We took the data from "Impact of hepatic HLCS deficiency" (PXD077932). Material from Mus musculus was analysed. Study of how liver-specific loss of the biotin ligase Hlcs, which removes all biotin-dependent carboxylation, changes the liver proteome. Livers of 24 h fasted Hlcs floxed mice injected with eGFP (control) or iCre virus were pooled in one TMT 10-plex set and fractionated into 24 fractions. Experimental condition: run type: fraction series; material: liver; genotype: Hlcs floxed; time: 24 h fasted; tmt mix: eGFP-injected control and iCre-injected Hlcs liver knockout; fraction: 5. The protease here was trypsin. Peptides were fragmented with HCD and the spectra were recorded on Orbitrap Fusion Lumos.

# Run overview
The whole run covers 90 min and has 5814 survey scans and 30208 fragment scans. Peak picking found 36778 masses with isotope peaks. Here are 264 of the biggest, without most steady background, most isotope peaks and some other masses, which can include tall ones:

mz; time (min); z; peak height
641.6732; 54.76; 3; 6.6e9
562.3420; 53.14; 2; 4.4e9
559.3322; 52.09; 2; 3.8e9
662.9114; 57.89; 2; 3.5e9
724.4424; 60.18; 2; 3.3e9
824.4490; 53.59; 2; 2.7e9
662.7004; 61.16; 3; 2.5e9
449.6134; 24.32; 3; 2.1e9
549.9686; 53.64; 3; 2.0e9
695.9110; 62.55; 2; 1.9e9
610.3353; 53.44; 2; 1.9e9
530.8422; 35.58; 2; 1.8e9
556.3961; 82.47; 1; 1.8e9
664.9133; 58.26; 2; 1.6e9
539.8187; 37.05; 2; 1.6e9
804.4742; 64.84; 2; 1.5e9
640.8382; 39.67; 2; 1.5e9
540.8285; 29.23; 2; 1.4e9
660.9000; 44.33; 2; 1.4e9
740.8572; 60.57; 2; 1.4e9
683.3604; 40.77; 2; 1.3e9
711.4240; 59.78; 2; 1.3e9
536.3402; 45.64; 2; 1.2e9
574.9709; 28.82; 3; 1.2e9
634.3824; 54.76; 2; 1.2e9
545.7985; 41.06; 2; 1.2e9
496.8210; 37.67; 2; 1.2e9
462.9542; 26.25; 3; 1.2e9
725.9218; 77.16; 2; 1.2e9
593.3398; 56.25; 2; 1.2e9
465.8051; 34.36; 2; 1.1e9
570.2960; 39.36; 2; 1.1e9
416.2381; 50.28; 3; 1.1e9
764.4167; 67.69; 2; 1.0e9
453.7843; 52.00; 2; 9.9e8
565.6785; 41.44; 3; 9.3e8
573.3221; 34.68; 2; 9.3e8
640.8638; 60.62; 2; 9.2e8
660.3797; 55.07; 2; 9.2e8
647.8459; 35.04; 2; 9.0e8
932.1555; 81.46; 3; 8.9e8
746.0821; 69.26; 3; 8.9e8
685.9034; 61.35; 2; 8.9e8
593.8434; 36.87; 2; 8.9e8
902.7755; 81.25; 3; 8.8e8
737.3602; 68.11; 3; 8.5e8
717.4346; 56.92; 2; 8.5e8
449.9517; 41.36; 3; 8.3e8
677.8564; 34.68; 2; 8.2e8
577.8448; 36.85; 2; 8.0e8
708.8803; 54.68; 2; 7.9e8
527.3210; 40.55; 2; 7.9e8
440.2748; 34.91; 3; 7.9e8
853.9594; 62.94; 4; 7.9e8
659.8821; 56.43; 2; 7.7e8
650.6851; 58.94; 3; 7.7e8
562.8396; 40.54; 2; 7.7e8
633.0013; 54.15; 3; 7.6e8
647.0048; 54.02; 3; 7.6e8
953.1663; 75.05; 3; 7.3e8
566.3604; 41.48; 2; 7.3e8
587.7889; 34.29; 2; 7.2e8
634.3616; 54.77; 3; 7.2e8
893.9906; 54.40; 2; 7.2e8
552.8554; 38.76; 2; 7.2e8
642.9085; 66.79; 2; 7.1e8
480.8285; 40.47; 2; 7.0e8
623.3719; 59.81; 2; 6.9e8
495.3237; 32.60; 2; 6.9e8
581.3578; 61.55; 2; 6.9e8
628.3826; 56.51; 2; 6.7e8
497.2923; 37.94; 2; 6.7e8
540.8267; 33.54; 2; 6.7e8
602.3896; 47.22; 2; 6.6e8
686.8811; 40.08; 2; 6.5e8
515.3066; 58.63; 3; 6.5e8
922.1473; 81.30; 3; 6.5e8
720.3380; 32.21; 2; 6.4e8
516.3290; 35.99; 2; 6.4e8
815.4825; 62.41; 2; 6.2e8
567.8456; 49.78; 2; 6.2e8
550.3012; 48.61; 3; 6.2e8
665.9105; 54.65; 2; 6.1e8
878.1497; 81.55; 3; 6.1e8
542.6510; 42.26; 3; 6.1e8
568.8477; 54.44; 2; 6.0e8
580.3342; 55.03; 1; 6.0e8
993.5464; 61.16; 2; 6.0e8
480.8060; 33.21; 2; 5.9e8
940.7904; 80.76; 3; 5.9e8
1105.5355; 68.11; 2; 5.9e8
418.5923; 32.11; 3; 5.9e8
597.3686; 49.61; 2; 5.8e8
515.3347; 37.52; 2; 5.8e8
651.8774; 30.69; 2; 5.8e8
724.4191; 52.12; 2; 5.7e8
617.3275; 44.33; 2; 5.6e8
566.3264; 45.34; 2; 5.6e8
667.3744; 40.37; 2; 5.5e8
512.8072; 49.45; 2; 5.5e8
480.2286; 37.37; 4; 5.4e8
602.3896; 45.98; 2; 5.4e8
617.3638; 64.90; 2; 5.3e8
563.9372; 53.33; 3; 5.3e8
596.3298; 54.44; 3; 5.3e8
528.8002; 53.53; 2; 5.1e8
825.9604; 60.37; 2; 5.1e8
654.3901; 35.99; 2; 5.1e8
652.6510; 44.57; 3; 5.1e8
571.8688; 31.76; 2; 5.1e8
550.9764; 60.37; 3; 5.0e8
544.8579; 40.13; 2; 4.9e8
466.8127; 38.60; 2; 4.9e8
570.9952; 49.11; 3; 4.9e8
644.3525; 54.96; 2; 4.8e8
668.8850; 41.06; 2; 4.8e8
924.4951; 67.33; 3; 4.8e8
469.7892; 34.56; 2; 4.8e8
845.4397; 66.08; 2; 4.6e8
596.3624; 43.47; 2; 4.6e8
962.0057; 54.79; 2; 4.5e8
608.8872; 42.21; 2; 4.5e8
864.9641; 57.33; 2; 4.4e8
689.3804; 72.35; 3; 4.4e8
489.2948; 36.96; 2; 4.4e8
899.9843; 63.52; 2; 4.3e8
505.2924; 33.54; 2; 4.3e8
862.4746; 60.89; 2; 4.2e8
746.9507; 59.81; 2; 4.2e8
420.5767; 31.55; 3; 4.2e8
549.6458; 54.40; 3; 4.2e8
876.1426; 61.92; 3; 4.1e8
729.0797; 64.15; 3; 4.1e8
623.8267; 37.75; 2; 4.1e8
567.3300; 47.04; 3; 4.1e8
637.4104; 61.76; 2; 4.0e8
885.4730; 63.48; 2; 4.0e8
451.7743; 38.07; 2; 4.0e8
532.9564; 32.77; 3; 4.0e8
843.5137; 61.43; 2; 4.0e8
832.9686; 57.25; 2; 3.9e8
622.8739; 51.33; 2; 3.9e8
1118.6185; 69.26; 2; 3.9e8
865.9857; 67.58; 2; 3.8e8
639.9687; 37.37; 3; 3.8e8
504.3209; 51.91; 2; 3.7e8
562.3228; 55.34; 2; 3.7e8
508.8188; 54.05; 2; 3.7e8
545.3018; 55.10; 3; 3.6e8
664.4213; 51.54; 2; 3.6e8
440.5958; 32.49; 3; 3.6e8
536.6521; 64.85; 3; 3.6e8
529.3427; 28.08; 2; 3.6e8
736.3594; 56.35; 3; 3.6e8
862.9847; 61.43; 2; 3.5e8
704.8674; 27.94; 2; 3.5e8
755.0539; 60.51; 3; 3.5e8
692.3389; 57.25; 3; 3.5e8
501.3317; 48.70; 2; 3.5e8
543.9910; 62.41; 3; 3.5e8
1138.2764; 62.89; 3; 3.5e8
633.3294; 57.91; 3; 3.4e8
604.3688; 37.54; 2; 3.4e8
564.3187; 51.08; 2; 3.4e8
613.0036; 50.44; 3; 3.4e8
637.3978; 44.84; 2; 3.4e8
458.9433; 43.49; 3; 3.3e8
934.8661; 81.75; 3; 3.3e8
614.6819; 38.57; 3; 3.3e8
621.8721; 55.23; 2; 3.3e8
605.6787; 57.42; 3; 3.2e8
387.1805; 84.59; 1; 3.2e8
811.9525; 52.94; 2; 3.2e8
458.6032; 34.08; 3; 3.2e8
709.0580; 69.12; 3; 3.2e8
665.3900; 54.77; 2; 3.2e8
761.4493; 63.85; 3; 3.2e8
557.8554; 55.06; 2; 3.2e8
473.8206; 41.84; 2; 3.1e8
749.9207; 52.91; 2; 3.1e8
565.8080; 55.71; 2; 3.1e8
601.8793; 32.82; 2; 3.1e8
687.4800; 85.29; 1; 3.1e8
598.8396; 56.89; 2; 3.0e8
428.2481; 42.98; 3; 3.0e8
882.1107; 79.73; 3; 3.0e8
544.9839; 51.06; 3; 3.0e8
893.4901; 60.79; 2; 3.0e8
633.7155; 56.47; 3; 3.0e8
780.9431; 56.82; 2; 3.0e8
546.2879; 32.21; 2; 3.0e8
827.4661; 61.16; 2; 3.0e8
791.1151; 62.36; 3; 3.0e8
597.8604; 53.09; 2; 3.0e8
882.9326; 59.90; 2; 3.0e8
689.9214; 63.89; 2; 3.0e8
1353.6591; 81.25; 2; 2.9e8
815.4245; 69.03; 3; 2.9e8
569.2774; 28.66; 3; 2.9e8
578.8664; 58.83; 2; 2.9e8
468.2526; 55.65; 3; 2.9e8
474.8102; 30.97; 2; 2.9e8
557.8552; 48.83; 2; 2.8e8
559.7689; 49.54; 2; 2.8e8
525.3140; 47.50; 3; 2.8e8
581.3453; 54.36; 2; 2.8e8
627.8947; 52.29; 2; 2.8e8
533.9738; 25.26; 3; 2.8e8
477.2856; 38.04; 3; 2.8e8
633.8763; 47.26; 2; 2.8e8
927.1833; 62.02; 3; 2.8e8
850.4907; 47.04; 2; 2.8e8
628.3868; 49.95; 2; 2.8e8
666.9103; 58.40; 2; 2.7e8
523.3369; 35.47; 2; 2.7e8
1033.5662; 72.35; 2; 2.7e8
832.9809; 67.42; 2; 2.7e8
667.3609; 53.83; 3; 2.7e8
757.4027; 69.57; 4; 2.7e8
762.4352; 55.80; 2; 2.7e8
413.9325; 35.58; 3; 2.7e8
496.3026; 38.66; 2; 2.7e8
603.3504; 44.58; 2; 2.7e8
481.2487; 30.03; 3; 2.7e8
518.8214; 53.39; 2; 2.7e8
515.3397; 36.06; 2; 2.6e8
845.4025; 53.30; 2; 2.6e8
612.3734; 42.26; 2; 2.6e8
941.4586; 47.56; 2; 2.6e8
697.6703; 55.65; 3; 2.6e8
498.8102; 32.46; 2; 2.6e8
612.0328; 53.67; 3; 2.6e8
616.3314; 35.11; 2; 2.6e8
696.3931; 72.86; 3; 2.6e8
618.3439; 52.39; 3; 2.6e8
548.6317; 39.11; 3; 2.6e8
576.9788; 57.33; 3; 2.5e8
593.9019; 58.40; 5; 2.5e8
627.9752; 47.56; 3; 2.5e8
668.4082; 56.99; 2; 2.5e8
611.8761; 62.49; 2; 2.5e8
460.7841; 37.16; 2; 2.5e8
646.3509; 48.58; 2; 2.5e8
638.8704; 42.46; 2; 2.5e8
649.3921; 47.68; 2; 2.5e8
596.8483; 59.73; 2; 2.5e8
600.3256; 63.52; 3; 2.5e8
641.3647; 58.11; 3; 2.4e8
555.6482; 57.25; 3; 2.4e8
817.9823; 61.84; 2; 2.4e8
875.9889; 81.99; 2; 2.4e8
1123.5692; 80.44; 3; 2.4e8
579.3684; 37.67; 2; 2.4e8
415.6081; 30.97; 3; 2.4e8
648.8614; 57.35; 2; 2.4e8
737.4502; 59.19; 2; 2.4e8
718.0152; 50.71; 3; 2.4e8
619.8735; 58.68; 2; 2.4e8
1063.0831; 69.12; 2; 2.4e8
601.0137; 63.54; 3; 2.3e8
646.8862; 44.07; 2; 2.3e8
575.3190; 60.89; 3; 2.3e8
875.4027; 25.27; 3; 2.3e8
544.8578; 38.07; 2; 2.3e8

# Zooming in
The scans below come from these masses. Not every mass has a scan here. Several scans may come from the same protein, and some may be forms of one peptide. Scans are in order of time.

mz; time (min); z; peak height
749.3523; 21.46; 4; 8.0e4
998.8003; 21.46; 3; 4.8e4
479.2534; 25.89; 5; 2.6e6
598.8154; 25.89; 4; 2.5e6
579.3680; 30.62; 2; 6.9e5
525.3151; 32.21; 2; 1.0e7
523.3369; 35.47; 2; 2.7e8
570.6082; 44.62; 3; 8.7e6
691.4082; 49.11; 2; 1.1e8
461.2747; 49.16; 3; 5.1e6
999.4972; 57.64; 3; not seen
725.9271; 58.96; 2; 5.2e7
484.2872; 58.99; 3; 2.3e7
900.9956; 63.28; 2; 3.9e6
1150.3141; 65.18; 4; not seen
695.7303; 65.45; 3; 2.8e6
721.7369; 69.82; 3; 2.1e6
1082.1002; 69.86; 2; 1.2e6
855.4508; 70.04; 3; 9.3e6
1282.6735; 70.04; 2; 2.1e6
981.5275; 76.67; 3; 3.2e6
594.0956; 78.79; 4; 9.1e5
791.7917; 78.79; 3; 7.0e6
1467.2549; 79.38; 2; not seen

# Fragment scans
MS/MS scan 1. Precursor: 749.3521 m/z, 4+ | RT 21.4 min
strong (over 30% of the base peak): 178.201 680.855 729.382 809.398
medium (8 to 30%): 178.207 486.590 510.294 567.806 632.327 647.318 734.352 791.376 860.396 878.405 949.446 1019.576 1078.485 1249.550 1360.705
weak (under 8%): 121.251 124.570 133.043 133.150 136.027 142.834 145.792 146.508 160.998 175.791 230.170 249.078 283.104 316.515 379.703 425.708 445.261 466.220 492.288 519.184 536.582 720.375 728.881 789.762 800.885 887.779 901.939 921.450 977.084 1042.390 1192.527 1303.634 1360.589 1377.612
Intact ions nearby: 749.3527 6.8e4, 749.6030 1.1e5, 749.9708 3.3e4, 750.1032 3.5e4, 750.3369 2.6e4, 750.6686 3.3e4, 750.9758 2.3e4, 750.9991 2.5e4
Match: (tmt)-QSSDSGSAENGQC(cam)PPEDSSAGANRK(tmt) (99%)
From: Zinc phosphodiesterase ELAC protein 2 (Elac2, Q80Y81)
Fragment ions:
| m/z | ion |
|---|---|
| 133.043 | immonium C(cam) |
| 230.170 | cleaved tag |
| 445.261 | b2 |
| 486.590 | y12^3 |
| 510.294 | y8^2 |
| 567.806 | y9^2 |
| 632.327 | y10^2 |
| 647.318 | b4 |
| 680.855 | y11^2 |
| 720.375 | y12-H2O^2 |
| 729.382 | y12^2 |
| 734.352 | b5 |
| 791.376 | b6 |
| 800.885 | y13-NH3^2 |
| 809.398 | y13^2 |
| 860.396 | b7-H2O |
| 878.405 | b7 |
| 901.939 | y15^2 |
| 921.450 | a8 |
| 949.446 | b8 |
| 1019.576 | y8 |
| 1078.485 | b9 |
| 1192.527 | b10 |
| 1249.550 | b11 |
| 1360.589 | b12-NH3 |
| 1360.705 | y11 |
| 1377.612 | b12 |

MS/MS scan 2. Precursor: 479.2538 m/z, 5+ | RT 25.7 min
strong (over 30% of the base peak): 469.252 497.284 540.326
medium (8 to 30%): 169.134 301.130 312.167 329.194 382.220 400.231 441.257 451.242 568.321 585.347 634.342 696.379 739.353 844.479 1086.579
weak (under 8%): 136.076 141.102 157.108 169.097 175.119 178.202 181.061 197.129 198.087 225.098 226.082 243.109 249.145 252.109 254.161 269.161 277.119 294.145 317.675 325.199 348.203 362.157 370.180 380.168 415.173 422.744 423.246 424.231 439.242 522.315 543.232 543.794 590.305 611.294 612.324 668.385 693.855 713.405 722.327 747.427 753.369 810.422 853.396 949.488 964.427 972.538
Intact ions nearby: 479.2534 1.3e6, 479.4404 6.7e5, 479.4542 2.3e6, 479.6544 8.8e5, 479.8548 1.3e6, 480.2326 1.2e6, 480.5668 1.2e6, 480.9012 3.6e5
Match: RPAGSVQNPVYHNQPLHPAPGR (99%)
From: Epidermal growth factor receptor (Egfr, Q01279)
Fragment ions:
| m/z | ion |
|---|---|
| 136.076 | immonium Y |
| 141.102 | int PA-CO |
| 157.108 | y1-H2O |
| 169.097 | int PA |
| 169.134 | int PV-CO |
| 175.119 | y1 |
| 197.129 | int PV |
| 243.109 | int QN |
| 249.145 | y5^2 |
| 252.109 | int HN |
| 254.161 | b2 |
| 301.130 | int YH |
| 312.167 | y3-NH3 |
| 317.675 | y6^2 |
| 325.199 | b3 |
| 329.194 | y3 |
| 348.203 | int PLH |
| 380.168 | int HNQ |
| 382.220 | b4 |
| 400.231 | y4 |
| 415.173 | int YHN |
| 422.744 | y8^2 |
| 441.257 | a5 |
| 451.242 | b5-H2O |
| 469.252 | b5 |
| 497.284 | y5 |
| 540.326 | a6 |
| 543.232 | int YHNQ |
| 543.794 | y10^2 |
| 568.321 | b6 |
| 611.294 | int PVYHN |
| 612.324 | y11^2 |
| 634.342 | y6 |
| 668.385 | a7 |
| 693.855 | y12^2 |
| 696.379 | b7 |
| 739.353 | int PVYHNQ |
| 747.427 | y7 |
| 810.422 | b8 |
| 844.479 | y8 |
| 972.538 | y9 |
| 1086.579 | y10 |

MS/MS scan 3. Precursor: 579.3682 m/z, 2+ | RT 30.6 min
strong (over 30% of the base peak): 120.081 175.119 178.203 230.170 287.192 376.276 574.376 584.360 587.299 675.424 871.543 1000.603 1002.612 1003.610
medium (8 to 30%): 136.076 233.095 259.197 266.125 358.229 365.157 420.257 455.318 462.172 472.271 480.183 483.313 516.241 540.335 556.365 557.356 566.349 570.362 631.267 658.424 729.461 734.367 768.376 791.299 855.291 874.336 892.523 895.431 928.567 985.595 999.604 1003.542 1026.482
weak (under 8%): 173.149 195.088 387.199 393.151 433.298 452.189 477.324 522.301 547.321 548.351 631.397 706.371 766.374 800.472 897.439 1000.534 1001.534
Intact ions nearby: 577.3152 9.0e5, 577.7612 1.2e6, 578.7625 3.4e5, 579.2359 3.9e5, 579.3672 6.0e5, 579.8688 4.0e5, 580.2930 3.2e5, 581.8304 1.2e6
Match: (tmt)-GPVTPTK(tmt) (95%)
From: Transcription factor MafK (Mafk, Q61827)
Fragment ions:
| m/z | ion |
|---|---|
| 230.170 | cleaved tag |
| 259.197 | a1 |
| 287.192 | b1 |
| 376.276 | y1 |
| 455.318 | a3 |
| 477.324 | y2 |
| 483.313 | b3 |
| 556.365 | y3-H2O |
| 566.349 | b4-H2O |
| 570.362 | precursor-H2O^2 |
| 574.376 | y3 |
| 584.360 | b4 |
| 675.424 | y4 |
| 871.543 | y6 |

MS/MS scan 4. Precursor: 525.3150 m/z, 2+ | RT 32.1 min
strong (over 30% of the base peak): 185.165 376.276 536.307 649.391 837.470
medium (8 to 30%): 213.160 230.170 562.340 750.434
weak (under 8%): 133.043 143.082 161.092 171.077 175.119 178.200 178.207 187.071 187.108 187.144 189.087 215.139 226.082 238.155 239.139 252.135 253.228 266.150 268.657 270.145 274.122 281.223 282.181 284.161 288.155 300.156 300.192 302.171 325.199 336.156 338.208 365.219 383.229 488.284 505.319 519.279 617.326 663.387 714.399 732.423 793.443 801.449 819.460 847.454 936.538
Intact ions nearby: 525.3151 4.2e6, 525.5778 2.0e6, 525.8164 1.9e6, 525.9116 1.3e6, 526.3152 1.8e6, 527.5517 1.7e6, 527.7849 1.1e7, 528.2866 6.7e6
Match: IVSTLC(cam)K(tmt) (99%)
From: Atypical kinase COQ8A, mitochondrial (Coq8a, Q60936)
Fragment ions:
| m/z | ion |
|---|---|
| 133.043 | immonium C(cam) |
| 161.092 | int ST-CO |
| 171.077 | int ST-H2O |
| 185.165 | a2 |
| 187.108 | int VS |
| 187.144 | int TL-CO |
| 189.087 | int ST |
| 213.160 | b2 |
| 215.139 | int TL |
| 230.170 | cleaved tag |
| 270.145 | int VST-H2O |
| 274.122 | int LC(cam) |
| 282.181 | b3-H2O |
| 284.161 | int STL-H2O |
| 288.155 | int VST |
| 300.192 | b3 |
| 302.171 | int STL |
| 376.276 | y1 |
| 383.229 | b4-H2O |
| 519.279 | y2-NH3 |
| 536.307 | y2 |
| 649.391 | y3 |
| 732.423 | y4-H2O |
| 750.434 | y4 |
| 819.460 | y5-H2O |
| 837.470 | y5 |
| 936.538 | y6 |

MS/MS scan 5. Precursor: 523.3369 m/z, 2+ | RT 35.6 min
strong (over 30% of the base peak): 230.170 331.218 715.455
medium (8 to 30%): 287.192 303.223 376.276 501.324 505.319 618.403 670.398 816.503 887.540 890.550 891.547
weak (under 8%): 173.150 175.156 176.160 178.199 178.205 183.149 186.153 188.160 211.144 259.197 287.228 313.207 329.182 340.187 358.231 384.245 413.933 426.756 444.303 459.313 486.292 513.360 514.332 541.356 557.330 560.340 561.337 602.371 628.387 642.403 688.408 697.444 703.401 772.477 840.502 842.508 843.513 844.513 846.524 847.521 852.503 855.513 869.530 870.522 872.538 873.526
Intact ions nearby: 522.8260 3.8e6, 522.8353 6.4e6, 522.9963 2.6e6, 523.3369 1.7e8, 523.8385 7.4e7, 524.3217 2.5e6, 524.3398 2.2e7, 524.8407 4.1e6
Match: (tmt)-LTTGIRR (60%); alternatively (tmt)-TITVVQR (5%)
The fragments do not clearly separate these candidates.
From: Transmembrane protease serine 11E (Tmprss11e, Q5S248), if the peptide is right
Fragment ions for the first candidate:
| m/z | ion |
|---|---|
| 230.170 | cleaved tag |
| 313.207 | y2-H2O |
| 331.218 | y2 |
| 444.303 | b2 |
| 501.324 | y4 |
| 514.332 | precursor-H2O^2 |
| 602.371 | b4 |
| 697.444 | b5-H2O |
| 715.455 | b5 |

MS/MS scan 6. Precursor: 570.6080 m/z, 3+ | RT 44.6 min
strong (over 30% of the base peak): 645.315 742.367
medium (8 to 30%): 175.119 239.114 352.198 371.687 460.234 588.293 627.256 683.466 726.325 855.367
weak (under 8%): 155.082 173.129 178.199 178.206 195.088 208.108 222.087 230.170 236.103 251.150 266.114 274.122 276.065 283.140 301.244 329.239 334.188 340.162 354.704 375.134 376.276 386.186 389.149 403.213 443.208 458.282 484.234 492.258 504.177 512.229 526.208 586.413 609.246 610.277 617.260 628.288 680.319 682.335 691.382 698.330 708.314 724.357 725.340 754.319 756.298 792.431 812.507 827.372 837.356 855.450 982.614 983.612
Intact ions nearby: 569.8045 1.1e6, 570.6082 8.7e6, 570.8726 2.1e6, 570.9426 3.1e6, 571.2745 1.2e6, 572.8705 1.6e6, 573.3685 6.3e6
Match: THLC(cam)DVEIPGQGPMR (99%)
From: Deaminated glutathione amidase (Nit1, Q8VDK1)
Fragment ions:
| m/z | ion |
|---|---|
| 155.082 | int PG |
| 175.119 | y1 |
| 239.114 | b2 |
| 251.150 | int HL |
| 274.122 | int LC(cam) |
| 276.065 | int C(cam)D |
| 283.140 | int PGQ |
| 334.188 | b3-H2O |
| 340.162 | int PGQG |
| 352.198 | b3 |
| 371.687 | y7^2 |
| 375.134 | int C(cam)DV |
| 386.186 | y3-NH3 |
| 389.149 | int LC(cam)D |
| 403.213 | y3 |
| 443.208 | y4-NH3 |
| 460.234 | y4 |
| 484.234 | y9-NH3^2 |
| 504.177 | int C(cam)DVE |
| 512.229 | b4 |
| 526.208 | int HLC(cam)D |
| 588.293 | y5 |
| 609.246 | b5-H2O |
| 627.256 | b5 |
| 628.288 | y6-NH3 |
| 645.315 | y6 |
| 698.330 | a6 |
| 708.314 | b6-H2O |
| 725.340 | y7-NH3 |
| 726.325 | b6 |
| 742.367 | y7 |
| 827.372 | a7 |
| 837.356 | b7-H2O |
| 855.367 | b7 |
| 855.450 | y8 |

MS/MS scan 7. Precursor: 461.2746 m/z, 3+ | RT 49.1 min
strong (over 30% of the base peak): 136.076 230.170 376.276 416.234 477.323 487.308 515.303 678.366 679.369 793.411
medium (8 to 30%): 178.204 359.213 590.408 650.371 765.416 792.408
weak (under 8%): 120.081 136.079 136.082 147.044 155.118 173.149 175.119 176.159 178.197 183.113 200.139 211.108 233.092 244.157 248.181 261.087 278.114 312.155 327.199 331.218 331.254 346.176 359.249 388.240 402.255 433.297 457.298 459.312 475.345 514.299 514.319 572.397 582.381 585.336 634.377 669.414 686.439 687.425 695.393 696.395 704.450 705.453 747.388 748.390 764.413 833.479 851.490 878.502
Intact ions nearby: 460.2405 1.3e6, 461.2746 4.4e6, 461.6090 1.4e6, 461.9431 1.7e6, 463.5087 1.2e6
Match: (tmt)-EGVYNLTK(tmt) (99%)
From: Peroxisomal trans-2-enoyl-CoA reductase (Pecr, Q99MZ7)
Fragment ions:
| m/z | ion |
|---|---|
| 136.076 | immonium Y |
| 230.170 | cleaved tag |
| 278.114 | int YN |
| 331.218 | a1 |
| 359.213 | b1 |
| 359.249 | y1-NH3 |
| 376.276 | y1 |
| 388.240 | a2 |
| 416.234 | b2 |
| 459.312 | y2-H2O |
| 477.323 | y2 |
| 487.308 | a3 |
| 515.303 | b3 |
| 572.397 | y3-H2O |
| 590.408 | y3 |
| 650.371 | a4 |
| 678.366 | b4 |
| 686.439 | y4-H2O |
| 687.425 | y4-NH3 |
| 704.450 | y4 |
| 764.413 | a5 |
| 792.408 | b5 |

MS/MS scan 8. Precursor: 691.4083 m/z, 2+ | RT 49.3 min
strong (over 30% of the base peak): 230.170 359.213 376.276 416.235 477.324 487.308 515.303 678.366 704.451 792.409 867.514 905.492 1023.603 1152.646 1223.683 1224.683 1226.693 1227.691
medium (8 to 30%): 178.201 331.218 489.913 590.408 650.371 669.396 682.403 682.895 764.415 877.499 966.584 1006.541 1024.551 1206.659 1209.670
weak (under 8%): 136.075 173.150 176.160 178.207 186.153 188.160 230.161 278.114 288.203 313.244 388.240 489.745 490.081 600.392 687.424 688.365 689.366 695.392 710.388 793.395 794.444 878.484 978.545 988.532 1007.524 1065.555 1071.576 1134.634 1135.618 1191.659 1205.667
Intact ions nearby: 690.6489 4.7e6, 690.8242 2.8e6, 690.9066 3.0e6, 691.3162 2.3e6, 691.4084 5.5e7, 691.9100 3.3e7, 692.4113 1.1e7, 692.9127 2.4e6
Same neutral mass as scan 7, in a different charge state and at about the same time. The peaks in common include that scan's b2, b3, b4, b5, y1, y2, y3 and y4.
Match: (tmt)-EGVYNLTK(tmt) (99%)
From: Peroxisomal trans-2-enoyl-CoA reductase (Pecr, Q99MZ7)
Fragment ions:
| m/z | ion |
|---|---|
| 136.075 | immonium Y |
| 230.170 | cleaved tag |
| 278.114 | int YN |
| 331.218 | a1 |
| 359.213 | b1 |
| 376.276 | y1 |
| 388.240 | a2 |
| 416.235 | b2 |
| 477.324 | y2 |
| 487.308 | a3 |
| 515.303 | b3 |
| 590.408 | y3 |
| 650.371 | a4 |
| 678.366 | b4 |
| 682.403 | precursor-H2O^2 |
| 682.895 | precursor-NH3^2 |
| 687.424 | y4-NH3 |
| 704.451 | y4 |
| 764.415 | a5 |
| 792.409 | b5 |
| 867.514 | y5 |
| 877.499 | a6 |
| 905.492 | b6 |
| 966.584 | y6 |
| 978.545 | a7 |
| 988.532 | b7-H2O |
| 1006.541 | b7 |
| 1023.603 | y7 |

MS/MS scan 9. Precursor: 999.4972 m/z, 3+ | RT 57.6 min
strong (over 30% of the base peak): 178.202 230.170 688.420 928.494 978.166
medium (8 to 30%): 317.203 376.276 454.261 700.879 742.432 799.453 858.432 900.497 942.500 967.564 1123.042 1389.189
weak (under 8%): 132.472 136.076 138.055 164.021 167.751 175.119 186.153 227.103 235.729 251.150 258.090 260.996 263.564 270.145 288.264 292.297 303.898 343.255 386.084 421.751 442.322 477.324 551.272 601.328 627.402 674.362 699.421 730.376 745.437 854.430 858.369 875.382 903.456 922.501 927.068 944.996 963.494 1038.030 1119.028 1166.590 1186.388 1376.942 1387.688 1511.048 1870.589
Match: (tmt)-SHFEQWGTLTDC(cam)VVM(ox)RDPNTK(tmt) picked at isotope +1 (90%)
From: Heterogeneous nuclear ribonucleoprotein A1 (Hnrnpa1, P49312)
Fragment ions:
| m/z | ion |
|---|---|
| 230.170 | cleaved tag |
| 317.203 | b1 |
| 376.276 | y1 |
| 454.261 | b2 |
| 477.324 | y2 |
| 551.272 | b7^2 |
| 601.328 | b3 |
| 688.420 | y4 |
| 730.376 | b4 |
| 858.432 | b5 |

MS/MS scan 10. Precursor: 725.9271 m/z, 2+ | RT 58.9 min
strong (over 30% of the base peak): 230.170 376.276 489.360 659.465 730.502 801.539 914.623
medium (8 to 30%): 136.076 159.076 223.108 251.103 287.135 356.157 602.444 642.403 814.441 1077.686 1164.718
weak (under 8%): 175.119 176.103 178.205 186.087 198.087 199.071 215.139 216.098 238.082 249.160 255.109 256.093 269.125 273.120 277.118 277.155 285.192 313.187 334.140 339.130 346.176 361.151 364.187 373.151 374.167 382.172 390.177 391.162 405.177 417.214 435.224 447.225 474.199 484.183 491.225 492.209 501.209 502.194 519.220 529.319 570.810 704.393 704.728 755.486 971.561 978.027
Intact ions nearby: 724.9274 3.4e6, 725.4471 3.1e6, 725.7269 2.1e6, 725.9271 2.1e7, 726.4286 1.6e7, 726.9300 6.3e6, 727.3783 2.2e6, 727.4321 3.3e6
Match: TGQSYLAAGLLK(tmt) (99%)
From: Peroxisomal trans-2-enoyl-CoA reductase (Pecr, Q99MZ7)
Fragment ions:
| m/z | ion |
|---|---|
| 136.076 | immonium Y |
| 159.076 | b2 |
| 186.087 | int GQ |
| 198.087 | int QS-H2O |
| 216.098 | int QS |
| 223.108 | int SY-CO |
| 230.170 | cleaved tag |
| 249.160 | int YL-CO |
| 251.103 | int SY |
| 255.109 | int GQS-H2O |
| 269.125 | b3-H2O |
| 273.120 | int GQS |
| 277.155 | int YL |
| 287.135 | b3 |
| 313.187 | int LAAG |
| 346.176 | int SYL-H2O |
| 356.157 | b4-H2O |
| 364.187 | int SYL |
| 374.167 | b4 |
| 376.276 | y1 |
| 435.224 | int SYLA |
| 489.360 | y2 |
| 519.220 | b5-H2O |
| 602.444 | y3 |
| 659.465 | y4 |
| 730.502 | y5 |
| 801.539 | y6 |
| 914.623 | y7 |
| 1077.686 | y8 |
| 1164.718 | y9 |

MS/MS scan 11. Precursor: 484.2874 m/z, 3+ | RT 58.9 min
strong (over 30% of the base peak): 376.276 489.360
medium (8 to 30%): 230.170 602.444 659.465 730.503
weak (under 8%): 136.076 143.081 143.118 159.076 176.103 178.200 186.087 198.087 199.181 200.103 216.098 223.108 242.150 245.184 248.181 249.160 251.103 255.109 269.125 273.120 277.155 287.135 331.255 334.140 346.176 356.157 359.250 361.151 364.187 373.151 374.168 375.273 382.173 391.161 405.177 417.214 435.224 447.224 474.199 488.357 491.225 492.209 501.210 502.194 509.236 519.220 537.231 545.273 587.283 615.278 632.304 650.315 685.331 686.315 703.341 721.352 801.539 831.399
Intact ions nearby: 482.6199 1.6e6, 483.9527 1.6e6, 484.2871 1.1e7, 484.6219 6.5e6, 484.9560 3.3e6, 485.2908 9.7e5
Same neutral mass as scan 10, in a different charge state and at about the same time. Recurring here: that scan's b3, b4, y1, y2, y3, y4, y5 and y6.
Match: TGQSYLAAGLLK(tmt) (99%)
From: Peroxisomal trans-2-enoyl-CoA reductase (Pecr, Q99MZ7)
Fragment ions:
| m/z | ion |
|---|---|
| 136.076 | immonium Y |
| 143.081 | int AA |
| 159.076 | b2 |
| 186.087 | int GQ |
| 198.087 | int QS-H2O |
| 200.103 | int AAG |
| 216.098 | int QS |
| 223.108 | int SY-CO |
| 230.170 | cleaved tag |
| 242.150 | int AGL |
| 245.184 | y2^2 |
| 249.160 | int YL-CO |
| 251.103 | int SY |
| 255.109 | int GQS-H2O |
| 269.125 | b3-H2O |
| 273.120 | int GQS |
| 277.155 | int YL |
| 287.135 | b3 |
| 346.176 | int SYL-H2O |
| 356.157 | b4-H2O |
| 359.250 | y1-NH3 |
| 364.187 | int SYL |
| 374.168 | b4 |
| 376.276 | y1 |
| 435.224 | int SYLA |
| 489.360 | y2 |
| 509.236 | a5 |
| 519.220 | b5-H2O |
| 537.231 | b5 |
| 602.444 | y3 |
| 632.304 | b6-H2O |
| 650.315 | b6 |
| 659.465 | y4 |
| 703.341 | b7-H2O |
| 721.352 | b7 |
| 730.503 | y5 |
| 801.539 | y6 |
| 831.399 | b9-H2O |

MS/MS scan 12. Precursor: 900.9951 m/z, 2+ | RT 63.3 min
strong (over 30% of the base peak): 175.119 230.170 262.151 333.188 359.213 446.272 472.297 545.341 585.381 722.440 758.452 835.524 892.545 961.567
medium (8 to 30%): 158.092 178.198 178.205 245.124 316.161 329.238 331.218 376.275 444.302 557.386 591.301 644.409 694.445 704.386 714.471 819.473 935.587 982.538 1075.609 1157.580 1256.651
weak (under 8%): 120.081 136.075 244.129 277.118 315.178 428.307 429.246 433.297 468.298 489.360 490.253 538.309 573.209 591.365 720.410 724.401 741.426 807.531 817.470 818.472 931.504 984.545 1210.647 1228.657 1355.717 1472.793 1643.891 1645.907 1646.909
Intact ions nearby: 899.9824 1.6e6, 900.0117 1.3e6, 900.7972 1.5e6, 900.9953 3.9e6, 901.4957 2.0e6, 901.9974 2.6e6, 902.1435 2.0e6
Match: (tmt)-ELLHLGC(triox)NVVIASR (90%)
From: Peroxisomal trans-2-enoyl-CoA reductase (Pecr, Q99MZ7)
Fragment ions:
| m/z | ion |
|---|---|
| 158.092 | y1-NH3 |
| 175.119 | y1 |
| 230.170 | cleaved tag |
| 245.124 | y2-NH3 |
| 262.151 | y2 |
| 315.178 | y3-H2O |
| 316.161 | y3-NH3 |
| 331.218 | a1 |
| 333.188 | y3 |
| 359.213 | b1 |
| 429.246 | y4-NH3 |
| 444.302 | a2 |
| 446.272 | y4 |
| 472.297 | b2 |
| 545.341 | y5 |
| 557.386 | a3 |
| 585.381 | b3 |
| 644.409 | y6 |
| 694.445 | a4 |
| 722.440 | b4 |
| 741.426 | y7-NH3 |
| 758.452 | y7 |
| 807.531 | a5 |
| 835.524 | b5 |
| 892.545 | b6 |
| 1157.580 | b8 |
| 1228.657 | a9 |
| 1256.651 | b9 |
| 1355.717 | b10 |

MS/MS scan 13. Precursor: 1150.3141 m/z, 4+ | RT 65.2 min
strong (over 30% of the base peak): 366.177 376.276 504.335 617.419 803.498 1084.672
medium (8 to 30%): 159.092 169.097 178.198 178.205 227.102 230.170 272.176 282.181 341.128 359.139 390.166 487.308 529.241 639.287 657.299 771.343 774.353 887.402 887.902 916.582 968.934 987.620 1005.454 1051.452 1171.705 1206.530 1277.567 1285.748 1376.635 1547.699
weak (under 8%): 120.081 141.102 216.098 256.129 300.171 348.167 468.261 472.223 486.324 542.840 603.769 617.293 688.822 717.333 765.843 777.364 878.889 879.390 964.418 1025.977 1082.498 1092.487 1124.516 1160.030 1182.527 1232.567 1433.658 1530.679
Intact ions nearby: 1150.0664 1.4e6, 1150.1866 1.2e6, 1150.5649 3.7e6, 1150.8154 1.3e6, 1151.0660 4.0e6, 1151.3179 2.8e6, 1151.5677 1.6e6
Match: DLHYQNPHSNAVGNPEYLNTAQPTC(cam)LSSGFNSPALWIQK(tmt) (99%)
From: Epidermal growth factor receptor (Egfr, Q01279)
Fragment ions:
| m/z | ion |
|---|---|
| 120.081 | immonium F |
| 141.102 | int PA-CO |
| 159.092 | immonium W |
| 169.097 | int PA |
| 216.098 | int NT |
| 227.102 | int PE |
| 230.170 | cleaved tag |
| 256.129 | int SPA |
| 272.176 | int LW-CO |
| 282.181 | int PAL |
| 300.171 | int LW |
| 341.128 | int PTC(cam)-H2O |
| 348.167 | b3-H2O |
| 359.139 | int PTC(cam) |
| 366.177 | b3 |
| 376.276 | y1 |
| 390.166 | int PEY |
| 468.261 | int PALW |
| 472.223 | int PTC(cam)L |
| 486.324 | y2-H2O |
| 487.308 | y2-NH3 |
| 504.335 | y2 |
| 529.241 | b4 |
| 542.840 | y7^2 |
| 603.769 | b10^2 |
| 617.293 | int PEYLN |
| 617.419 | y3 |
| 639.287 | b11^2 |
| 657.299 | b5 |
| 688.822 | b12^2 |
| 717.333 | b13^2 |
| 765.843 | b14-NH3^2 |
| 771.343 | b6 |
| 774.353 | b14^2 |
| 803.498 | y4 |
| 878.889 | b16-NH3^2 |
| 879.390 | b16-NH3^2+i |
| 887.402 | b16^2 |
| 887.902 | b16^2+i |
| 916.582 | y5 |
| 968.934 | b17^2 |
| 987.620 | y6 |
| 1005.454 | b8 |
| 1082.498 | b19^2 |
| 1084.672 | y7 |
| 1092.487 | b9 |
| 1124.516 | b20-NH3^2 |
| 1160.030 | b21-NH3^2 |
| 1171.705 | y8 |
| 1206.530 | b10 |
| 1232.567 | b22^2 |
| 1277.567 | b11 |
| 1285.748 | y9 |
| 1376.635 | b12 |
| 1433.658 | b13 |
| 1530.679 | b14-NH3 |
| 1547.699 | b14 |

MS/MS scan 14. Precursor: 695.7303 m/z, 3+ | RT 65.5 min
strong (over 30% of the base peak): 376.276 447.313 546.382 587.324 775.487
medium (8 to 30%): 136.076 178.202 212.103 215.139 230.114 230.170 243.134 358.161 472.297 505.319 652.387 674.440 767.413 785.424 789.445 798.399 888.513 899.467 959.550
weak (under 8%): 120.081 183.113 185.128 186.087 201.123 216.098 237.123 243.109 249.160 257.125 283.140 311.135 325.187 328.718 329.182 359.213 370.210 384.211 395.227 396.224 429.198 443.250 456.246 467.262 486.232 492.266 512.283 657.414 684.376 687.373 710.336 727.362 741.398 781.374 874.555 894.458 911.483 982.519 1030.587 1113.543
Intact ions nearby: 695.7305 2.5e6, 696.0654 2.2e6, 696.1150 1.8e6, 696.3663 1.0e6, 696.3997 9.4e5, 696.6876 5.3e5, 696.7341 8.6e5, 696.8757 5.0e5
Match: LEDIANAALAASAVTQVAK(tmt) (99%)
From: Sec1 family domain-containing protein 1 (Scfd1, Q8BRF7)
Fragment ions:
| m/z | ion |
|---|---|
| 183.113 | int VT-H2O |
| 185.128 | int IA |
| 186.087 | int AN |
| 201.123 | int VT |
| 212.103 | int TQ-H2O |
| 215.139 | a2 |
| 230.114 | int TQ |
| 230.170 | cleaved tag |
| 243.134 | b2 |
| 257.125 | int ANA |
| 329.182 | int VTQ |
| 358.161 | b3 |
| 370.210 | int IANA |
| 376.276 | y1 |
| 429.198 | int EDIA |
| 447.313 | y2 |
| 546.382 | y3 |
| 657.414 | y4-NH3 |
| 674.440 | y4 |
| 710.336 | b7-NH3 |
| 727.362 | b7 |
| 775.487 | y5 |
| 781.374 | b8-NH3 |
| 798.399 | b8 |
| 874.555 | y6 |
| 894.458 | b9-NH3 |
| 911.483 | b9 |
| 982.519 | b10 |

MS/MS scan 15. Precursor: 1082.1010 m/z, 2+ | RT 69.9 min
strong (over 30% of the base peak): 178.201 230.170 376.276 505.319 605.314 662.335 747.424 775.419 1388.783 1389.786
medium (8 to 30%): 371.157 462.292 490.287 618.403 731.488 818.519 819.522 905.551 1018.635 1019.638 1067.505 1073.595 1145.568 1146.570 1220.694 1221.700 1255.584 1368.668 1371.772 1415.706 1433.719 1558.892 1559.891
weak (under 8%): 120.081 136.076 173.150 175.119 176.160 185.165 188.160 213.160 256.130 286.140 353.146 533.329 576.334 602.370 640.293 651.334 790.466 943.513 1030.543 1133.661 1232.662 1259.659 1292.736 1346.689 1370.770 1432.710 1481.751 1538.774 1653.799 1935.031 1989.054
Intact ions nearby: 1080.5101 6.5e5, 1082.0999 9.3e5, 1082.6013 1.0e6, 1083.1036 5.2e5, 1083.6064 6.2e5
Match: (tmt)-PYDGIPASDISSILEK(tmt) (99%)
From: Epidermal growth factor receptor (Egfr, Q01279)
Fragment ions:
| m/z | ion |
|---|---|
| 136.076 | immonium Y |
| 230.170 | cleaved tag |
| 256.130 | int PAS |
| 286.140 | int DGI |
| 371.157 | int PASD |
| 376.276 | y1 |
| 462.292 | a2 |
| 490.287 | b2 |
| 505.319 | y2 |
| 605.314 | b3 |
| 618.403 | y3 |
| 662.335 | b4 |
| 731.488 | y4 |
| 747.424 | a5 |
| 775.419 | b5 |
| 818.519 | y5 |
| 819.522 | y5+i |
| 905.551 | y6 |
| 943.513 | b7 |
| 1018.635 | y7 |
| 1019.638 | y7+i |
| 1030.543 | b8 |
| 1073.595 | precursor-NH3^2 |
| 1133.661 | y8 |
| 1145.568 | b9 |
| 1146.570 | b9+i |
| 1220.694 | y9 |
| 1221.700 | y9+i |
| 1370.770 | y11-H2O |
| 1388.783 | y11 |
| 1432.710 | b12 |
| 1558.892 | y13 |

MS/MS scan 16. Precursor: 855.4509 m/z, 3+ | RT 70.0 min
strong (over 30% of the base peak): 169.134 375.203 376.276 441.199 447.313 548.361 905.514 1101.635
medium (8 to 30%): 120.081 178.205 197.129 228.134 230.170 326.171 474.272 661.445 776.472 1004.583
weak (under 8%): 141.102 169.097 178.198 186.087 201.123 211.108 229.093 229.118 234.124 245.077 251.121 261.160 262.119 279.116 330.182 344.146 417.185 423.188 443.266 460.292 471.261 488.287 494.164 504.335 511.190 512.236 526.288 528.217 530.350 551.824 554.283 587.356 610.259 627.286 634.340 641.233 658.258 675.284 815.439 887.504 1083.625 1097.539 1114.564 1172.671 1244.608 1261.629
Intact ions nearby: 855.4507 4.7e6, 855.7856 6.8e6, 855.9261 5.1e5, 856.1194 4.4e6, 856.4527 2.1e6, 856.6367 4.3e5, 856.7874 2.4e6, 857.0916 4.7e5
Match: INFLVNNGGGQFMAPVEDITAK(tmt) (99%)
From: Peroxisomal trans-2-enoyl-CoA reductase (Pecr, Q99MZ7)
Fragment ions:
| m/z | ion |
|---|---|
| 120.081 | immonium F |
| 141.102 | int AP-CO |
| 169.097 | int AP |
| 169.134 | int PV-CO |
| 186.087 | int GQ |
| 197.129 | int PV |
| 201.123 | int VE-CO |
| 211.108 | b2-NH3 |
| 228.134 | b2 |
| 229.093 | int NN |
| 229.118 | int VE |
| 230.170 | cleaved tag |
| 234.124 | int NF-CO |
| 245.077 | int ED |
| 251.121 | int FM-CO |
| 261.160 | int FL |
| 262.119 | int NF |
| 279.116 | int FM |
| 326.171 | int PVE |
| 344.146 | int VED |
| 375.203 | b3 |
| 376.276 | y1 |
| 441.199 | int PVED |
| 447.313 | y2 |
| 460.292 | a4 |
| 471.261 | b4-NH3 |
| 474.272 | int NFLV |
| 488.287 | b4 |
| 530.350 | y3-H2O |
| 548.361 | y3 |
| 554.283 | int PVEDI |
| 587.356 | b5 |
| 661.445 | y4 |
| 776.472 | y5 |
| 815.439 | b7 |
| 887.504 | y6-H2O |
| 905.514 | y6 |
| 1004.583 | y7 |
| 1083.625 | y8-H2O |
| 1097.539 | b11-NH3 |
| 1101.635 | y8 |
| 1114.564 | b11 |
| 1172.671 | y9 |
| 1244.608 | b12-NH3 |
| 1261.629 | b12 |

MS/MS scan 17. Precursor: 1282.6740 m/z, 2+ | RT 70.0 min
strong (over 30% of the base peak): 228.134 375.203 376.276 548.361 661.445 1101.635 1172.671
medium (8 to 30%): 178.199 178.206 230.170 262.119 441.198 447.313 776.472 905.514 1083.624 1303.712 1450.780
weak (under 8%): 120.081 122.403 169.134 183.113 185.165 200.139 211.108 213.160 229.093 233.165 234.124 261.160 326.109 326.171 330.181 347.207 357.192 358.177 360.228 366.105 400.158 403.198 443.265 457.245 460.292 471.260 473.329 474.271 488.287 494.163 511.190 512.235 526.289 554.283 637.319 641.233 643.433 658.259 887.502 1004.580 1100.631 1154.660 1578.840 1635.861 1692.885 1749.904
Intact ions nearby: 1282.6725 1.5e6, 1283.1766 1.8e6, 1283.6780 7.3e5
Same neutral mass as scan 16, in a different charge state and at about the same time. The peaks in common include that scan's y2, y3, y4, y5, y6, y7, y8 and y9.
Match: INFLVNNGGGQFMAPVEDITAK(tmt) (99%)
From: Peroxisomal trans-2-enoyl-CoA reductase (Pecr, Q99MZ7)
Fragment ions:
| m/z | ion |
|---|---|
| 120.081 | immonium F |
| 185.165 | int LV-CO |
| 200.139 | a2 |
| 211.108 | b2-NH3 |
| 213.160 | int LV |
| 228.134 | b2 |
| 229.093 | int NN |
| 230.170 | cleaved tag |
| 233.165 | int FL-CO |
| 234.124 | int NF-CO |
| 261.160 | int FL |
| 262.119 | int NF |
| 326.171 | int PVE |
| 347.207 | a3 |
| 357.192 | b3-H2O |
| 358.177 | b3-NH3 |
| 360.228 | int FLV |
| 375.203 | b3 |
| 376.276 | y1 |
| 441.198 | int PVED |
| 447.313 | y2 |
| 460.292 | a4 |
| 471.260 | b4-NH3 |
| 474.271 | int NFLV |
| 488.287 | b4 |
| 548.361 | y3 |
| 554.283 | int PVEDI |
| 643.433 | y4-H2O |
| 661.445 | y4 |
| 776.472 | y5 |
| 887.502 | y6-H2O |
| 905.514 | y6 |
| 1004.580 | y7 |
| 1083.624 | y8-H2O |
| 1101.635 | y8 |
| 1154.660 | y9-H2O |
| 1172.671 | y9 |
| 1303.712 | y10 |
| 1450.780 | y11 |
| 1578.840 | y12 |
| 1635.861 | y13 |
| 1692.885 | y14 |
| 1749.904 | y15 |

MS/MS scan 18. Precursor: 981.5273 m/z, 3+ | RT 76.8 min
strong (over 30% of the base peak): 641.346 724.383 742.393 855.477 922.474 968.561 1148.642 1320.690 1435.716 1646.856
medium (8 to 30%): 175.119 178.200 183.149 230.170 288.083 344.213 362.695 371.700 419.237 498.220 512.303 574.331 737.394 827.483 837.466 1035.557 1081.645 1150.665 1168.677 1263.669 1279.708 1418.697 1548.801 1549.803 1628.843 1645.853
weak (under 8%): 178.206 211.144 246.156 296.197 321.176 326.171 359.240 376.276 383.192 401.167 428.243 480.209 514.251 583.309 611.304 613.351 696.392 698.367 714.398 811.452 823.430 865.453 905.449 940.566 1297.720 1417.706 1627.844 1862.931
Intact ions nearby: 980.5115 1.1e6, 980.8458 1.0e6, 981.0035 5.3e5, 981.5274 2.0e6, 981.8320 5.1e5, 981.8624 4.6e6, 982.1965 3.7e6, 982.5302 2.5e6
Match: (tmt)-NPAETLLLSEPLN(deam)GDLLGQYSQLAR (99%)
From: Deaminated glutathione amidase (Nit1, Q8VDK1)
Fragment ions:
| m/z | ion |
|---|---|
| 175.119 | y1 |
| 183.149 | int PL-CO |
| 211.144 | int PL |
| 230.170 | cleaved tag |
| 246.156 | y2 |
| 288.083 | int N(deam)GD |
| 326.171 | int PLN(deam) |
| 344.213 | b1 |
| 359.240 | y3 |
| 383.192 | int PLN(deam)G |
| 401.167 | int LN(deam)GD |
| 498.220 | int PLN(deam)GD |
| 512.303 | b3 |
| 574.331 | y5 |
| 611.304 | int PLN(deam)GDL |
| 613.351 | a4 |
| 641.346 | b4 |
| 714.398 | a5 |
| 724.383 | b5-H2O |
| 737.394 | y6 |
| 742.393 | b5 |
| 823.430 | y15^2 |
| 827.483 | a6 |
| 837.466 | b6-H2O |
| 855.477 | b6 |
| 865.453 | y7 |
| 905.449 | y8-NH3 |
| 922.474 | y8 |
| 940.566 | a7 |
| 968.561 | b7 |
| 1035.557 | y9 |
| 1081.645 | b8 |
| 1148.642 | y10 |
| 1150.665 | b9-H2O |
| 1168.677 | b9 |
| 1263.669 | y11 |
| 1279.708 | b10-H2O |
| 1297.720 | b10 |
| 1320.690 | y12 |
| 1417.706 | y13-H2O |
| 1418.697 | y13-NH3 |
| 1435.716 | y13 |
| 1548.801 | y14 |
| 1549.803 | y14+i |
| 1627.844 | y15-H2O |
| 1645.853 | y15 |
| 1646.856 | y15+i |

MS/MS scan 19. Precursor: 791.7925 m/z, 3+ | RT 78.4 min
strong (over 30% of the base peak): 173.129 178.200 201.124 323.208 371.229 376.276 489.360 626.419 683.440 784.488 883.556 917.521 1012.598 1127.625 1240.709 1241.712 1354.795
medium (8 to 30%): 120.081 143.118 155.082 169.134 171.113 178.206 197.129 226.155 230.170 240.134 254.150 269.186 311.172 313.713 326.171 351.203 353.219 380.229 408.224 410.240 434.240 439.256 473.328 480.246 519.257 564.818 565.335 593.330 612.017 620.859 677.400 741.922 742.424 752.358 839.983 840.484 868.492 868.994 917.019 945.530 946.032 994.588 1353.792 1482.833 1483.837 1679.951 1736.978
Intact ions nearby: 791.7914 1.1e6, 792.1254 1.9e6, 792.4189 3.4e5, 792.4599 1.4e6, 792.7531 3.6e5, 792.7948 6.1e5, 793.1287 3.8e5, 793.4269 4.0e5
Match: TVLGIGPGPVELIDEVTGHLK(tmt) (99%)
From: Peptidyl-tRNA hydrolase 2, mitochondrial (Ptrh2, Q8R2Y8)
Fragment ions:
| m/z | ion |
|---|---|
| 143.118 | int LG-CO |
| 155.082 | int GP |
| 169.134 | int PV-CO |
| 171.113 | int LG |
| 173.129 | a2 |
| 197.129 | int PV |
| 201.124 | b2 |
| 230.170 | cleaved tag |
| 254.150 | int GPV |
| 313.713 | y3^2 |
| 326.171 | int PVE |
| 351.203 | int PGPV |
| 353.219 | b4-H2O |
| 371.229 | b4 |
| 376.276 | y1 |
| 439.256 | int PVEL |
| 480.246 | int PGPVE |
| 489.360 | y2 |
| 593.330 | int PGPVEL |
| 620.859 | y9^2 |
| 626.419 | y3 |
| 677.400 | y10^2 |
| 683.440 | y4 |
| 741.922 | y11^2 |
| 742.424 | y11^2+i |
| 784.488 | y5 |
| 839.983 | y13^2 |
| 868.492 | y14^2 |
| 868.994 | y14^2+i |
| 883.556 | y6 |
| 917.019 | y15^2 |
| 945.530 | y16^2 |
| 946.032 | y16^2+i |
| 994.588 | y7-H2O |
| 1012.598 | y7 |
| 1127.625 | y8 |
| 1240.709 | y9 |
| 1241.712 | y9+i |
| 1353.792 | y10 |
| 1354.795 | y10+i |
| 1482.833 | y11 |
| 1483.837 | y11+i |

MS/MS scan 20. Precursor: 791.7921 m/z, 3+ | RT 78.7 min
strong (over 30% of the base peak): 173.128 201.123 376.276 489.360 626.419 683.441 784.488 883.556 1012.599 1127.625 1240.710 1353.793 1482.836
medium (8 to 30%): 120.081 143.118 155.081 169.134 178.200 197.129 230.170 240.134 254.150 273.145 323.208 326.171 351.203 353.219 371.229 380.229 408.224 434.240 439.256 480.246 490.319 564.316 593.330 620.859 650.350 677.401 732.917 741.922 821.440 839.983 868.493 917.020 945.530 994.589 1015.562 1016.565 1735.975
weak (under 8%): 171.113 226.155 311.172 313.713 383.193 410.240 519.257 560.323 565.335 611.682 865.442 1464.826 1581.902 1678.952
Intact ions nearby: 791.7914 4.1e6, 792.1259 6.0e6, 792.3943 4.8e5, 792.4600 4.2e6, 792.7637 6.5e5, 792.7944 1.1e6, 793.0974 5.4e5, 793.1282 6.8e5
The same precursor as scan 19 and at about the same time. Recurring here: scan 19's y10, y10^2, y11, y11^2, y13^2, y14^2, y15^2 and y16^2.
Match: TVLGIGPGPVELIDEVTGHLK(tmt) (99%)
From: Peptidyl-tRNA hydrolase 2, mitochondrial (Ptrh2, Q8R2Y8)
Fragment ions:
| m/z | ion |
|---|---|
| 143.118 | int LG-CO |
| 155.081 | int GP |
| 169.134 | int PV-CO |
| 171.113 | int LG |
| 173.128 | a2 |
| 197.129 | int PV |
| 201.123 | b2 |
| 230.170 | cleaved tag |
| 254.150 | int GPV |
| 313.713 | y3^2 |
| 326.171 | int PVE |
| 351.203 | int PGPV |
| 353.219 | b4-H2O |
| 371.229 | b4 |
| 376.276 | y1 |
| 383.193 | int GPVE |
| 439.256 | int PVEL |
| 480.246 | int PGPVE |
| 489.360 | y2 |
| 564.316 | y8^2 |
| 593.330 | int PGPVEL |
| 620.859 | y9^2 |
| 626.419 | y3 |
| 677.401 | y10^2 |
| 683.441 | y4 |
| 732.917 | y11-H2O^2 |
| 741.922 | y11^2 |
| 784.488 | y5 |
| 839.983 | y13^2 |
| 868.493 | y14^2 |
| 883.556 | y6 |
| 917.020 | y15^2 |
| 945.530 | y16^2 |
| 994.589 | y7-H2O |
| 1012.599 | y7 |
| 1127.625 | y8 |
| 1240.710 | y9 |
| 1353.793 | y10 |
| 1464.826 | y11-H2O |
| 1482.836 | y11 |
| 1581.902 | y12 |
| 1678.952 | y13 |
| 1735.975 | y14 |

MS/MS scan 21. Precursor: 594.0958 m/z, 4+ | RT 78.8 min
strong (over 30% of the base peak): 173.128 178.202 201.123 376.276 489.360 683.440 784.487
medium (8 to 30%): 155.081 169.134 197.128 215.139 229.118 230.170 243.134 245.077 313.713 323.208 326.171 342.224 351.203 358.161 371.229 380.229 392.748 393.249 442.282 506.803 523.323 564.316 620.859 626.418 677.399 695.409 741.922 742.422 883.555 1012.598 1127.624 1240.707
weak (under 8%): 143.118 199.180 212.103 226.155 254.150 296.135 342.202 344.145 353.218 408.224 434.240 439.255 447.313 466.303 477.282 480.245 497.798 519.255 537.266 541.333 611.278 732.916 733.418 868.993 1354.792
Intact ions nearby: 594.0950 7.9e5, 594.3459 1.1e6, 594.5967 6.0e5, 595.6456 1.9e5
The same neutral mass as scan 20, at another charge and at about the same time. Shared peaks include that scan's y6, y7, y8, y8^2, y9, y9^2, y10^2 and y11^2.
Match: TVLGIGPGPVELIDEVTGHLK(tmt) (99%)
From: Peptidyl-tRNA hydrolase 2, mitochondrial (Ptrh2, Q8R2Y8)
Fragment ions:
| m/z | ion |
|---|---|
| 155.081 | int GP |
| 169.134 | int PV-CO |
| 173.128 | a2 |
| 197.128 | int PV |
| 201.123 | b2 |
| 212.103 | int GPG |
| 215.139 | int EL-CO |
| 229.118 | int VE |
| 230.170 | cleaved tag |
| 243.134 | int EL |
| 245.077 | int DE |
| 254.150 | int GPV |
| 296.135 | int TGH |
| 313.713 | y3^2 |
| 326.171 | int PVE |
| 342.202 | int VEL |
| 342.224 | y4^2 |
| 344.145 | int DEV |
| 351.203 | int PGPV |
| 353.218 | b4-H2O |
| 358.161 | int IDE |
| 371.229 | b4 |
| 376.276 | y1 |
| 392.748 | y5^2 |
| 439.255 | int PVEL |
| 442.282 | y6^2 |
| 466.303 | b5-H2O |
| 480.245 | int PGPVE |
| 489.360 | y2 |
| 497.798 | y7-H2O^2 |
| 506.803 | y7^2 |
| 523.323 | b6-H2O |
| 541.333 | b6 |
| 564.316 | y8^2 |
| 620.859 | y9^2 |
| 626.418 | y3 |
| 677.399 | y10^2 |
| 683.440 | y4 |
| 695.409 | b8 |
| 732.916 | y11-H2O^2 |
| 733.418 | y11-H2O^2+i |
| 741.922 | y11^2 |
| 742.422 | y11^2+i |
| 784.487 | y5 |
| 883.555 | y6 |
| 1012.598 | y7 |
| 1127.624 | y8 |
| 1240.707 | y9 |

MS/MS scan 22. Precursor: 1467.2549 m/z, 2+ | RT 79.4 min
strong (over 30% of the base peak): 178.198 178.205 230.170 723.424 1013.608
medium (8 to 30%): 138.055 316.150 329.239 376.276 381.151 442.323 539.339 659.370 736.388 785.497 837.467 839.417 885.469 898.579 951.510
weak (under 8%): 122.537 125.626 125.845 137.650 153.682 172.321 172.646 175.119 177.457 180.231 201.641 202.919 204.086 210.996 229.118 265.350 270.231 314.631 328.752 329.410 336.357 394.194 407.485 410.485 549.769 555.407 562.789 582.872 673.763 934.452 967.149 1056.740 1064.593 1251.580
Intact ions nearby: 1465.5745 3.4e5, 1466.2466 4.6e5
Match: no peptide assigned

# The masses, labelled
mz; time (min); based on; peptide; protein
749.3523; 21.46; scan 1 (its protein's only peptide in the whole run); (tmt)-QSSDSGSAENGQC(cam)PPEDSSAGANRK(tmt); Elac2 (rests on one peptide)
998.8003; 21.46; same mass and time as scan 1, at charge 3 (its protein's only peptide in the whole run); (tmt)-QSSDSGSAENGQC(cam)PPEDSSAGANRK(tmt); Elac2 (rests on one peptide)
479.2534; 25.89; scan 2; RPAGSVQNPVYHNQPLHPAPGR; Egfr
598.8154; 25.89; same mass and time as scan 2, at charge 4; RPAGSVQNPVYHNQPLHPAPGR; Egfr
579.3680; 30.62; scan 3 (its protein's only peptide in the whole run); (tmt)-GPVTPTK(tmt); Mafk (rests on one peptide)
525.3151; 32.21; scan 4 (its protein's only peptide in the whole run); IVSTLC(cam)K(tmt); Coq8a (rests on one peptide)
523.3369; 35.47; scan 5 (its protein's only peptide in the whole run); (tmt)-LTTGIRR (uncertain); Tmprss11e, if the peptide is right (rests on one peptide)
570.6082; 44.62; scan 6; THLC(cam)DVEIPGQGPMR; Nit1
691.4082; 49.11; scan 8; (tmt)-EGVYNLTK(tmt); Pecr
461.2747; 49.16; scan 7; (tmt)-EGVYNLTK(tmt); Pecr
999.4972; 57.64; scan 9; (tmt)-SHFEQWGTLTDC(cam)VVM(ox)RDPNTK(tmt) picked at isotope +1; Hnrnpa1
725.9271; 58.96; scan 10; TGQSYLAAGLLK(tmt); Pecr
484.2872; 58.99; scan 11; TGQSYLAAGLLK(tmt); Pecr
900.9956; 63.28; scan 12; (tmt)-ELLHLGC(triox)NVVIASR; Pecr
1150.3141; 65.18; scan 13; DLHYQNPHSNAVGNPEYLNTAQPTC(cam)LSSGFNSPALWIQK(tmt); Egfr
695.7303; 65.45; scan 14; LEDIANAALAASAVTQVAK(tmt); Scfd1
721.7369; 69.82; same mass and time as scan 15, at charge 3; (tmt)-PYDGIPASDISSILEK(tmt); Egfr
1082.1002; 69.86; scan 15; (tmt)-PYDGIPASDISSILEK(tmt); Egfr
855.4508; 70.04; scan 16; INFLVNNGGGQFMAPVEDITAK(tmt); Pecr
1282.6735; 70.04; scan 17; INFLVNNGGGQFMAPVEDITAK(tmt); Pecr
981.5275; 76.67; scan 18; (tmt)-NPAETLLLSEPLN(deam)GDLLGQYSQLAR; Nit1
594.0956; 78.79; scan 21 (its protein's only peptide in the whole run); TVLGIGPGPVELIDEVTGHLK(tmt); Ptrh2 (rests on one peptide)
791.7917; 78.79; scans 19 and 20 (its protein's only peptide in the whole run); TVLGIGPGPVELIDEVTGHLK(tmt); Ptrh2 (rests on one peptide)
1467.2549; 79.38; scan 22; unknown; -

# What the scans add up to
- Scans 2, 13 and 15: 3 peptides of Epidermal growth factor receptor (Egfr, Q01279). These scans cover residues 916-931 and 1100-1160 of its 1210 residues.
- Scans 6 and 18: 2 peptides of Deaminated glutathione amidase (Nit1, Q8VDK1). These scans cover residues 90-114 and 158-172 of its 323 residues.
- Scans 7, 8, 10, 11, 12, 16 and 17: 4 peptides of Peroxisomal trans-2-enoyl-CoA reductase (Pecr, Q99MZ7). These scans cover residues 6-17, 37-50, 101-122 and 176-183 of its 303 residues.